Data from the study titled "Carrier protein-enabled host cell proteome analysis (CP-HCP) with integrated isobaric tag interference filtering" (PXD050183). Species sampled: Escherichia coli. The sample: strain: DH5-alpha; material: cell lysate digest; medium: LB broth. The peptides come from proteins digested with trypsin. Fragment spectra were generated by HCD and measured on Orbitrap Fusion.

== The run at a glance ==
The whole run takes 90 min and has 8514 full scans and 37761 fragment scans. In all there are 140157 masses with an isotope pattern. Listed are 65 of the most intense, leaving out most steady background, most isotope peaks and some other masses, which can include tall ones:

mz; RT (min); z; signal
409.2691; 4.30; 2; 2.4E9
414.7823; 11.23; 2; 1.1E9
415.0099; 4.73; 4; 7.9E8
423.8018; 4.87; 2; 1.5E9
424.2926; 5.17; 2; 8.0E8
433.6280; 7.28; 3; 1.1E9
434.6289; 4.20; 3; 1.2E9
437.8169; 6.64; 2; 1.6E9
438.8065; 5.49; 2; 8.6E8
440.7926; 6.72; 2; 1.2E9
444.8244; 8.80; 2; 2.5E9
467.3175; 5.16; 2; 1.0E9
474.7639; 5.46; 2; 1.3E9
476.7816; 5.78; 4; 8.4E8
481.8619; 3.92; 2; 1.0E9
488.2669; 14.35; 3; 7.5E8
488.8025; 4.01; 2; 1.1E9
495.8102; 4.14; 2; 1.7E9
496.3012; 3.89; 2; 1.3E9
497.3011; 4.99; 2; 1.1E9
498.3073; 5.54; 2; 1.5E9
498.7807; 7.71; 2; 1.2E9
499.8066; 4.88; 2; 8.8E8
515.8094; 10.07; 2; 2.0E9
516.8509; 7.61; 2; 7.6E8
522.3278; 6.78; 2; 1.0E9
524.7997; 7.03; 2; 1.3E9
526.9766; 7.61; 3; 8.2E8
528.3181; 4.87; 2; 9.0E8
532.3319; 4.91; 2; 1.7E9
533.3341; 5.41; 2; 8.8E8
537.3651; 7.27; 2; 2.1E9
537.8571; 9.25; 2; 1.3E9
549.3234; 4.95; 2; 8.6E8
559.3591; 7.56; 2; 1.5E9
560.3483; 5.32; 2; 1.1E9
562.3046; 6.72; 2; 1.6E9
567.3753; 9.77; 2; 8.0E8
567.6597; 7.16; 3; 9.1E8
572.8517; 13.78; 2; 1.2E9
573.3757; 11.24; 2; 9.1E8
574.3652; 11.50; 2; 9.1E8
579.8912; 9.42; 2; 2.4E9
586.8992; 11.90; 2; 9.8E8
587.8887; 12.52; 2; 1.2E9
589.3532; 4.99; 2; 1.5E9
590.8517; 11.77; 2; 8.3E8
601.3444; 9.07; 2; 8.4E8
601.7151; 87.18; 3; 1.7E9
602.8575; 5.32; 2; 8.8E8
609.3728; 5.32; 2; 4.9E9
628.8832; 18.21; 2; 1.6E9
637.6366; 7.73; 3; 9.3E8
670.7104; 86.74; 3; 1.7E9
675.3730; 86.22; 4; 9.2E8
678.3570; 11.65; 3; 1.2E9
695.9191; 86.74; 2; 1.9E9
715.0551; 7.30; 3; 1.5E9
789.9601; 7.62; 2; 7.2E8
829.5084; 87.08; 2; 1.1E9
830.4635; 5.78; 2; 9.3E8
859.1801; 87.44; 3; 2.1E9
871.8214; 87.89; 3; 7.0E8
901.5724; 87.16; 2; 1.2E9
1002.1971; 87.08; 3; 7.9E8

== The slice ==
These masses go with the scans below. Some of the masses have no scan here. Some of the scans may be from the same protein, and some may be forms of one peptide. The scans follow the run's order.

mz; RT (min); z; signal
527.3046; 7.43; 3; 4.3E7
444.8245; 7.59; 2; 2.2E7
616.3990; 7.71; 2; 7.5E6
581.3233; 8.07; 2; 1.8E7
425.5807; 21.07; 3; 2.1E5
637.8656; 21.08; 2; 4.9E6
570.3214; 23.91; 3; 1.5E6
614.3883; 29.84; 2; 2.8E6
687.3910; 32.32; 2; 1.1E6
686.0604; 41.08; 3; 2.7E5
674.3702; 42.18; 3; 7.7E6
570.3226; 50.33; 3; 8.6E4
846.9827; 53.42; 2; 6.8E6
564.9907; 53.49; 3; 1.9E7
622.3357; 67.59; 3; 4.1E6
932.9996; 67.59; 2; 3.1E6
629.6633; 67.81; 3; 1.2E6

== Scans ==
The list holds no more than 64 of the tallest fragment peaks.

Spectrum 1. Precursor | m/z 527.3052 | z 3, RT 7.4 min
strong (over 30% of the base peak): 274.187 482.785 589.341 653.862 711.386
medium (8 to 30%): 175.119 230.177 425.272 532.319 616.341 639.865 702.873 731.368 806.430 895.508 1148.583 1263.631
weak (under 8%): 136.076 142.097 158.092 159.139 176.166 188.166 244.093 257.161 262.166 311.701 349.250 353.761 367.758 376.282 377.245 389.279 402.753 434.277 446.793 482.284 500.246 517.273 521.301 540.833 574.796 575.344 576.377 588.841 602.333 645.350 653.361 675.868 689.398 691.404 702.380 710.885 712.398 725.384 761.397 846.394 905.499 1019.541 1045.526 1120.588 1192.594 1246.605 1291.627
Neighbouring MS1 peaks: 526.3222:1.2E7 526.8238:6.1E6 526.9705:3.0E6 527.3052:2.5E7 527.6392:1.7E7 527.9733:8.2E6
Suggested sequence: [+229.1629]-FK[+229.1629]DDVNEVR (prob. 0.99)
Explained peaks:
y1-NH3+ 158.092
y1+ 175.119
int NE 244.093
y2-NH3+ 257.161
y2+ 274.187
a1+ 349.250
b2++ 367.758
b1+ 377.245
b3++ 425.272
b4++ 482.785
y4-NH3+ 500.246
y4+ 517.273
precursor-H2O+++ 521.301
b5++ 532.319
b6++ 589.341
y8++ 602.333
y5+ 616.341
b7-NH3++ 645.350
b7++ 653.862
y6+ 731.368
y7+ 846.394

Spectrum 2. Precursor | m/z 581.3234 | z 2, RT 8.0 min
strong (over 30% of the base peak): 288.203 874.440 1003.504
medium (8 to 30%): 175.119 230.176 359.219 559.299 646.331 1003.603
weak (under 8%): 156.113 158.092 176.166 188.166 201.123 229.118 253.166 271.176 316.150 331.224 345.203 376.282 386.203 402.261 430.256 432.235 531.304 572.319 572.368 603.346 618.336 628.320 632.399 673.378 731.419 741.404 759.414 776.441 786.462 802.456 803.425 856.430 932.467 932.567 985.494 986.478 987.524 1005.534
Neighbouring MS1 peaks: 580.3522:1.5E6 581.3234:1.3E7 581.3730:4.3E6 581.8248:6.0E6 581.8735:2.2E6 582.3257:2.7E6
Suggested sequence: [+229.1629]-EAESLDLR (prob. 0.99)
Explained peaks:
y1-NH3+ 158.092
y1+ 175.119
int SL 201.123
int LD 229.118
y2-NH3+ 271.176
y2+ 288.203
int SLD 316.150
a1+ 331.224
b1+ 359.219
y3-NH3+ 386.203
a2+ 402.261
b2+ 430.256
a3+ 531.304
b3+ 559.299
precursor-H2O++ 572.319
y5+ 603.346
a4+ 618.336
b4-H2O+ 628.320
b4+ 646.331
a5+ 731.419
b5-H2O+ 741.404
b5+ 759.414
y7+ 803.425
b6-H2O+ 856.430
b6+ 874.440
b7+ 987.524

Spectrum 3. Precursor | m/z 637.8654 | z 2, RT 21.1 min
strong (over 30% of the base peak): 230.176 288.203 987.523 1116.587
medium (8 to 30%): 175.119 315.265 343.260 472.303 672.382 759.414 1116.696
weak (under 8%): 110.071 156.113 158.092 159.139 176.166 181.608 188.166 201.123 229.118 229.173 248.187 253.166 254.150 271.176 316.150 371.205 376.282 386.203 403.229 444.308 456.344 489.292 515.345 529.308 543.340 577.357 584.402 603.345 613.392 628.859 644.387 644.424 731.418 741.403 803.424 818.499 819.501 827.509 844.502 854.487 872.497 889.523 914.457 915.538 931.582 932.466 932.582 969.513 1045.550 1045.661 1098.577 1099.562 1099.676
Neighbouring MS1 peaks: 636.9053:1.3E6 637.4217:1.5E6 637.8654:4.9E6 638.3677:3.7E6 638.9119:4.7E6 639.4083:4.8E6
Compared with scan 2, the neutral mass is about 113.08 Da heavier. The peaks in common include scan 2's y1+, y2+, y5+ and y7+. Shifted by that mass: that scan's b1+ to 472.303 (b2+ here), b2+ to 543.340 (b3+ here), b3+ to 672.382 (b4+ here), b4+ to 759.414 (b5+ here), b5+ to 872.497 (b6+ here).
Suggested sequence: [+229.1629]-IEAESLDLR (prob. 0.99)
Explained peaks:
y1-NH3+ 158.092
y1+ 175.119
int SL 201.123
int LD 229.118
y2-NH3+ 271.176
y2+ 288.203
a1+ 315.265
int SLD 316.150
b1+ 343.260
y3-NH3+ 386.203
y3+ 403.229
a2+ 444.308
b2+ 472.303
a3+ 515.345
b3+ 543.340
y5+ 603.345
precursor-H2O++ 628.859
a4+ 644.387
b4+ 672.382
a5+ 731.418
b5-H2O+ 741.403
b5+ 759.414
y7+ 803.424
a6+ 844.502
b6-H2O+ 854.487
b6+ 872.497
y8-H2O+ 914.457
y8+ 932.466
b7-H2O+ 969.513
b7+ 987.523

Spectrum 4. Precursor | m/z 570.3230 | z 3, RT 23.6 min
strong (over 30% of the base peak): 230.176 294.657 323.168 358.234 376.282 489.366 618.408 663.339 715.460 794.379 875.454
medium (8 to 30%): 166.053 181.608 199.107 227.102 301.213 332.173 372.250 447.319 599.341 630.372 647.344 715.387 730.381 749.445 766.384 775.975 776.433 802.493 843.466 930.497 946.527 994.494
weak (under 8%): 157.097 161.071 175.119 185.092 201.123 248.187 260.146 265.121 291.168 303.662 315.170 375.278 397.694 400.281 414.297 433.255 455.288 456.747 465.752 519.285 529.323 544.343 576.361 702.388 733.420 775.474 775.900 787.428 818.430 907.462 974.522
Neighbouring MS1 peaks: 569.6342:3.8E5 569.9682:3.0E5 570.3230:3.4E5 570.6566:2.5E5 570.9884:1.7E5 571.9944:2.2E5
Suggested sequence: [+229.1629]-AAM[+15.9949]SGMLSPELK[+229.1629] (prob. 0.99)
Explained peaks:
int SP-CO 157.097
int SP 185.092
int PE-CO 199.107
int LS 201.123
int PE 227.102
b1+ 301.213
y4++ 358.234
b2+ 372.250
y1+ 376.282
b3-CH4SO+ 455.288
y2+ 489.366
b3+ 519.285
b5-CH4SO+ 599.341
y3+ 618.408
b5+ 663.339
y4+ 715.460
b6-CH4SO+ 730.381
a6+ 766.384
b6+ 794.379
y5+ 802.493
b7-CH4SO+ 843.466
b7+ 907.462
b8-CH4SO+ 930.497
b8+ 994.494

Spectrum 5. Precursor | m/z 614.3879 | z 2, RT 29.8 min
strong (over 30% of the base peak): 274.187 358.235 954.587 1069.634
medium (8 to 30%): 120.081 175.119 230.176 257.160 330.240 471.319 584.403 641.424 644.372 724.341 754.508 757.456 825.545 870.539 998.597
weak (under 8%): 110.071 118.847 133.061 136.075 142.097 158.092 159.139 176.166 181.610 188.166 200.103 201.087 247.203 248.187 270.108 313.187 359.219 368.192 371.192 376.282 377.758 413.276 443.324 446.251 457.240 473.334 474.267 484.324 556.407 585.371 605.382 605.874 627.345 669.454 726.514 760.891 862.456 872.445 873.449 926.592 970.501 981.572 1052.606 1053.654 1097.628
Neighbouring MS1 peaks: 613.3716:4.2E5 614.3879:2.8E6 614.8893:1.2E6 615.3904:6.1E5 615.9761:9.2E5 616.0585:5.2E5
Suggested sequence: [+229.1629]-QIIGLAEVR (prob. 0.99)
Explained peaks:
y1-NH3+ 158.092
y1+ 175.119
int AE 201.087
y2-NH3+ 257.160
y2+ 274.187
a1+ 330.240
b1+ 358.235
int GLAE 371.192
a2+ 443.324
y4-NH3+ 457.240
b2+ 471.319
y4+ 474.267
a3+ 556.407
b3+ 584.403
precursor-H2O++ 605.382
precursor-NH3++ 605.874
y6-NH3+ 627.345
b4+ 641.424
y6+ 644.372
a5+ 726.514
b5+ 754.508
y7+ 757.456
b6+ 825.545
y8+ 870.539
a7+ 926.592
b7+ 954.587
b8+ 1053.654

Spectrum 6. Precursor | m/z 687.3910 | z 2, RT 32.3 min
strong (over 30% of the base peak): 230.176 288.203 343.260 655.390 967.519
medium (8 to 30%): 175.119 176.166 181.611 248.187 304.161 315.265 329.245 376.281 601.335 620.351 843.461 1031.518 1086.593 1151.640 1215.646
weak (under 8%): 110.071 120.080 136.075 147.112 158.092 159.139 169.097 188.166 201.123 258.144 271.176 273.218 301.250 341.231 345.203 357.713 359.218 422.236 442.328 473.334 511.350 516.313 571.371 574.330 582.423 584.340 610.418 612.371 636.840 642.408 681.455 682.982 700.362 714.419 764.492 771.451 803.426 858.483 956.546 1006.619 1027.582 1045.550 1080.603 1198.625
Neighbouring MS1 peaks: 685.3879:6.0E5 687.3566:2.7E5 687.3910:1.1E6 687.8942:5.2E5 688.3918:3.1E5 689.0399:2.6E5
Compared with scan 3, the neutral mass is about 99.05 Da heavier. The peaks in common include scan 3's y1+, y2+ and y7+. Moved by the same mass: scan 3's b4+ to 771.451 (b5+ here), b5+ to 858.483 (b6+ here), b7+ to 1086.593 (b8+ here).
Suggested sequence: [+229.1629]-VIEAESLDLR (prob. 0.90)
Explained peaks:
y1-NH3+ 158.092
y1+ 175.119
y2-NH3+ 271.176
y2+ 288.203
a1+ 301.250
b1+ 329.245
b2+ 442.328
y4+ 516.313
b3+ 571.371
b4+ 642.408
b5+ 771.451
y7+ 803.426
b6+ 858.483
y9+ 1045.550
b8+ 1086.593

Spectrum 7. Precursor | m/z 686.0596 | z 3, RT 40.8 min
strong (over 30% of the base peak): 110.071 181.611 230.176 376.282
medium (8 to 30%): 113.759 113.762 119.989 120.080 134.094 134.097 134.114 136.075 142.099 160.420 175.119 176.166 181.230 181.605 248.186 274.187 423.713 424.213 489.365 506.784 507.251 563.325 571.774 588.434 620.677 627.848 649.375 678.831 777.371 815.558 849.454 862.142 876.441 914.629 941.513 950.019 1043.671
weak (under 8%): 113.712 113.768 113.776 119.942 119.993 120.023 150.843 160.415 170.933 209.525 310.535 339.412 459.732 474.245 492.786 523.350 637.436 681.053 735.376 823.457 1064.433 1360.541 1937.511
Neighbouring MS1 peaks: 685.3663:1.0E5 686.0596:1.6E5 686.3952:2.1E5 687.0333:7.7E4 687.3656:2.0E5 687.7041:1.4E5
Suggested sequence: [+229.1629]-MTEGEVHEVNIVLK[+229.1629] (prob. 0.99)
Explained peaks:
H immonium 110.071
y1+ 376.282
y2+ 489.365
b7++ 507.251
b8++ 571.774
y3+ 588.434
b5+ 777.371
y5+ 815.558
b6+ 876.441
y6+ 914.629
y7+ 1043.671

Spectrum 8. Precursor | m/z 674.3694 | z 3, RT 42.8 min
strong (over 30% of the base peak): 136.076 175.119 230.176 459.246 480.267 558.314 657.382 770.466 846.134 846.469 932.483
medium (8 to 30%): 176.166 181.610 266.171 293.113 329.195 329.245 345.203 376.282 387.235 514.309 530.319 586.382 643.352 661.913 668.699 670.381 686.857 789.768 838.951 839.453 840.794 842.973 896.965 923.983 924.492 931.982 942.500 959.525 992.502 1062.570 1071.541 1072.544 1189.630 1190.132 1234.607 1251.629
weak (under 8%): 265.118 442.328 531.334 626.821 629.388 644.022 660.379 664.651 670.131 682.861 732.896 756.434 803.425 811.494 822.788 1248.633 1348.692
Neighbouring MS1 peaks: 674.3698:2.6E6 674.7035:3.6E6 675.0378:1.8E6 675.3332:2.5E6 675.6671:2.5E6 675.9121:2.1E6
Suggested sequence: [+229.1629]-DNVVIYEGELESLRR (prob. 0.99)
Explained peaks:
Y immonium 136.076
y1+ 175.119
int YE-CO 265.118
y4++ 266.171
int YE 293.113
y6++ 387.235
b2+ 459.246
y8++ 480.267
y4-NH3+ 514.309
a3+ 530.319
y4+ 531.334
b3+ 558.314
y5-NH3+ 643.352
b4+ 657.382
y5+ 660.379
precursor-NH3+++ 668.699
y11++ 682.861
y6-NH3+ 756.434
b5+ 770.466
y14++ 838.951
b14++ 923.983
y8-NH3+ 942.500
y8+ 959.525
b7+ 1062.570
y9-NH3+ 1071.541
y9-NH3+ M+1 1072.544
y10-NH3+ 1234.607
b9+ 1248.633
y10+ 1251.629

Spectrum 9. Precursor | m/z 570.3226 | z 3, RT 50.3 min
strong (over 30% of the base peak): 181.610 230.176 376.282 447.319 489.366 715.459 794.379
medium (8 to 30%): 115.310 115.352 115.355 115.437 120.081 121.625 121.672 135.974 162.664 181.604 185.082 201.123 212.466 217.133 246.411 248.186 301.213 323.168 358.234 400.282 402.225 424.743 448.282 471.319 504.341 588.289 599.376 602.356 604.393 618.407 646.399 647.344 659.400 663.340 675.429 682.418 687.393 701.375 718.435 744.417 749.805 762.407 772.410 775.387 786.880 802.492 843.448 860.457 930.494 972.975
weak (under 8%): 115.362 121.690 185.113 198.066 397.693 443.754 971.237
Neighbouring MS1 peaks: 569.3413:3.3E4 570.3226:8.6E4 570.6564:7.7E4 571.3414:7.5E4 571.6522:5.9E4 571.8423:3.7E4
The same precursor as scan 4, but 27 min later. A modification may sit on another residue here, which would move the fragments between the two sites. Recurring here: scan 4's b1+, b6+, y1+, y2+, y3+, y4+, y4++ and y5+.
Suggested sequence: [+229.1629]-AAMSGM[+15.9949]LSPELK[+229.1629] (prob. 0.60); or [+229.1629]-AAM[+15.9949]SGMLSPELK[+229.1629] (prob. 0.35)
Same sequence; the site is what is uncertain.
Explained peaks (top candidate):
b1+ 301.213
y4++ 358.234
y1+ 376.282
y2+ 489.366
y3+ 618.407
b5+ 647.344
y4+ 715.459
b6+ 794.379
y5+ 802.492
b8-CH4SO+ 930.494

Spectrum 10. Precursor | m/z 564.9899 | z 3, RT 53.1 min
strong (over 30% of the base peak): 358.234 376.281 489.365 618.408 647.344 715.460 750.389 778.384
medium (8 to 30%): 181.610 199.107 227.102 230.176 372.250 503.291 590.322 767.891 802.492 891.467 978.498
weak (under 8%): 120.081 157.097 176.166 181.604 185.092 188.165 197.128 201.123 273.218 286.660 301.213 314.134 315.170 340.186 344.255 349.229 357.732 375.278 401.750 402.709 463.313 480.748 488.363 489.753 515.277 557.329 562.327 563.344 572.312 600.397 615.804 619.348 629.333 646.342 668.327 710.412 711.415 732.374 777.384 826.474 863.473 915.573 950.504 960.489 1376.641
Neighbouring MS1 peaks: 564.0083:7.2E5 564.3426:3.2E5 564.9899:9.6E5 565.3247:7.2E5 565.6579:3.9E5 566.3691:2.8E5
Against scan 4, the neutral mass is about 16.00 Da lighter. Shared peaks include that scan's b1+, b2+, y1+, y2+, y3+, y4+, y4++ and y5+. Moved by the same mass: that scan's b3+ to 503.291, b5+ to 647.344, b6+ to 778.384, b7+ to 891.467, b8+ to 978.498.
Suggested sequence: [+229.1629]-AAMSGMLSPELK[+229.1629] (prob. 0.99)
Explained peaks:
int SP-CO 157.097
int SP 185.092
int PE-CO 199.107
int LS 201.123
int PE 227.102
a1+ 273.218
b1+ 301.213
a2+ 344.255
y4-H2O++ 349.229
y4++ 358.234
b2+ 372.250
y1+ 376.281
y5++ 401.750
y2+ 489.365
b3+ 503.291
a4+ 562.327
b4-H2O+ 572.312
b4+ 590.322
y3-H2O+ 600.397
y3+ 618.408
a5+ 619.348
b5-H2O+ 629.333
b5+ 647.344
y4+ 715.460
a6+ 750.389
b6+ 778.384
y5+ 802.492
a7+ 863.473
b7+ 891.467
y6+ 915.573
a8+ 950.504
b8-H2O+ 960.489
b8+ 978.498

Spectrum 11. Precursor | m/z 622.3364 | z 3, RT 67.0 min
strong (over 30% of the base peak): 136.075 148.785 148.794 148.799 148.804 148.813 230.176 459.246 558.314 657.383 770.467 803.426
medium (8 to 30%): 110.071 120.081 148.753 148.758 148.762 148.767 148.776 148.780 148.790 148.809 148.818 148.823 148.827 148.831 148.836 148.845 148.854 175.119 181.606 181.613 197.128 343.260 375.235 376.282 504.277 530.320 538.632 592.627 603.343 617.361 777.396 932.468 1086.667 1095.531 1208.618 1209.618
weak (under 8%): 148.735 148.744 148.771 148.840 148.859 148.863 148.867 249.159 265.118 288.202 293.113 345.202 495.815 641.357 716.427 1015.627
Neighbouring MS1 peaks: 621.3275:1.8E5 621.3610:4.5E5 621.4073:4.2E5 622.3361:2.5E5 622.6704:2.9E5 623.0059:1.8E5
Relative to scan 8, this peptide measures about 156.10 Da lighter. Recurring here: scan 8's b2+, b3+, b4+, b5+ and y1+. Shifted by that mass: that scan's y4+ to 375.235 (y3+ here), y5+ to 504.277 (y4+ here), y8+ to 803.426 (y7+ here), y10+ to 1095.531 (y9+ here).
Suggested sequence: [+229.1629]-DNVVIYEGELESLR (prob. 0.99)
Explained peaks:
Y immonium 136.075
y1+ 175.119
y2+ 288.202
b1+ 345.202
y3+ 375.235
b2+ 459.246
y4+ 504.277
a3+ 530.320
b3+ 558.314
y5+ 617.361
b4+ 657.383
b5+ 770.467
y7+ 803.426
y8+ 932.468
y9+ 1095.531
y10+ 1208.618
y10+ M+1 1209.618

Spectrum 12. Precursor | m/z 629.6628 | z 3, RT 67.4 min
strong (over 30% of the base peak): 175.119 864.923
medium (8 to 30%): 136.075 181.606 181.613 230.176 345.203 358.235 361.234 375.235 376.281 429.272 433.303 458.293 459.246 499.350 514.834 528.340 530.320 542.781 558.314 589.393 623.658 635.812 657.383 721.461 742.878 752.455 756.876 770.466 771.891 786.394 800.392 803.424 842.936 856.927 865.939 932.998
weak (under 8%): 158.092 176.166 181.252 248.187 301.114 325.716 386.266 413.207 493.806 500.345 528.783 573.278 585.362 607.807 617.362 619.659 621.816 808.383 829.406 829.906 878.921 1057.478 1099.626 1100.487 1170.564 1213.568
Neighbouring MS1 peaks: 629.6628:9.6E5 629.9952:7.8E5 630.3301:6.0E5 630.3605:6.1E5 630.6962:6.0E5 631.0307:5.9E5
Against scan 11, this peptide measures about 21.98 Da heavier. Shared peaks include that scan's b2+, b3+, b4+, b5+, y1+, y3+, y5+ and y7+.
Suggested sequence: [+229.1629]-DNVVIYEGELESLR with a sodium ion in place of a proton (+21.982 Da); the site is not settled (prob. 0.90)
Explained peaks:
Y immonium 136.075
y1-NH3+ 158.092
y1+ 175.119
b1+ 345.203
y3+ 375.235
b2+ 459.246
a3+ 530.320
b3+ 558.314
y5+ 617.362
precursor-H2O+++ 623.658
b4+ 657.383
b5-H2O+ 752.455
b5+ 770.466
y13++ 771.891
y7-NH3+ 786.394
y7+ 803.424
y9-NH3+ 1100.487
y10-NH3+ 1213.568

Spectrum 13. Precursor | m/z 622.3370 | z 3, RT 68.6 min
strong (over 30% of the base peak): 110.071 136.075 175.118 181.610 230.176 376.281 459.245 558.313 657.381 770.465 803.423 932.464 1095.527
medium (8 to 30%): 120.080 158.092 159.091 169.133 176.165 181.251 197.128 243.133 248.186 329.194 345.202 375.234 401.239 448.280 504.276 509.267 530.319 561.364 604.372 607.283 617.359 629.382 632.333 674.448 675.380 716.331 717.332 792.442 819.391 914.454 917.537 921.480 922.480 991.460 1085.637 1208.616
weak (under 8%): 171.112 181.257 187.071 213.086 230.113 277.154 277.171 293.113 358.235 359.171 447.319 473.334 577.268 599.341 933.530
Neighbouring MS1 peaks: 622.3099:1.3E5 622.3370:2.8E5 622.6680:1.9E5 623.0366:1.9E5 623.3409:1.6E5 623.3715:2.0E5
Same precursor as scan 11, but 2 min later. Shared peaks include scan 11's y1+, y3+, y4+, y5+, y7+, y8+, y9+ and y10+.
Suggested sequence: [+229.1629]-DNVVIYEGELESLR (prob. 0.99)
Explained peaks:
Y immonium 136.075
y1-NH3+ 158.092
y1+ 175.118
int EG 187.071
int EL 243.133
int IY 277.154
int YE 293.113
b1+ 345.202
y3+ 375.234
b2+ 459.245
y4+ 504.276
a3+ 530.319
b3+ 558.313
y5-H2O+ 599.341
y5+ 617.359
a4+ 629.382
b4+ 657.381
b5+ 770.465
y7+ 803.423
y8-H2O+ 914.454
y8+ 932.464
b6+ 933.530
y9+ 1095.527
y10+ 1208.616

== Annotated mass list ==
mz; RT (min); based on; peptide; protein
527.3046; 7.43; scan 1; [+229.1629]-FK[+229.1629]DDVNEVR; infB
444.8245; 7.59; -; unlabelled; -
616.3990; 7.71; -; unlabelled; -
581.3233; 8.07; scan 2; [+229.1629]-EAESLDLR; infB
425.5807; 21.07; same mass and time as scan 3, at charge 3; [+229.1629]-IEAESLDLR; infB
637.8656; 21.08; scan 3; [+229.1629]-IEAESLDLR; infB
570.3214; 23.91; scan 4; [+229.1629]-AAM[+15.9949]SGMLSPELK[+229.1629]; infB
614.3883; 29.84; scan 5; [+229.1629]-QIIGLAEVR; infB
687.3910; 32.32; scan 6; [+229.1629]-VIEAESLDLR; infB
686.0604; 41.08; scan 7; [+229.1629]-MTEGEVHEVNIVLK[+229.1629]; infB
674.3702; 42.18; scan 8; [+229.1629]-DNVVIYEGELESLRR; infB
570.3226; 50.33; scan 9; [+229.1629]-AAMSGM[+15.9949]LSPELK[+229.1629] (site uncertain); infB
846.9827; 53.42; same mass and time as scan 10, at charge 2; [+229.1629]-AAMSGMLSPELK[+229.1629]; infB
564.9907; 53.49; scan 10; [+229.1629]-AAMSGMLSPELK[+229.1629]; infB
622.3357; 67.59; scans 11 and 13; [+229.1629]-DNVVIYEGELESLR; infB
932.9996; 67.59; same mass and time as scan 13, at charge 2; [+229.1629]-DNVVIYEGELESLR; infB
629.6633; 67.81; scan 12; [+229.1629]-DNVVIYEGELESLR, carrying a sodium ion in place of a proton (+21.982 Da) at an undetermined site; infB

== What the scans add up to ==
- Scans 1, 2, 3, 4, 5, 6, 7, 8, 9, 10, 11, 12 and 13: 9 peptides of Translation initiation factor IF-2 (infB, P0A706). These scans cover residues 681-694, 757-766, 780-791, 793-801 and 833-856 of its 890 residues.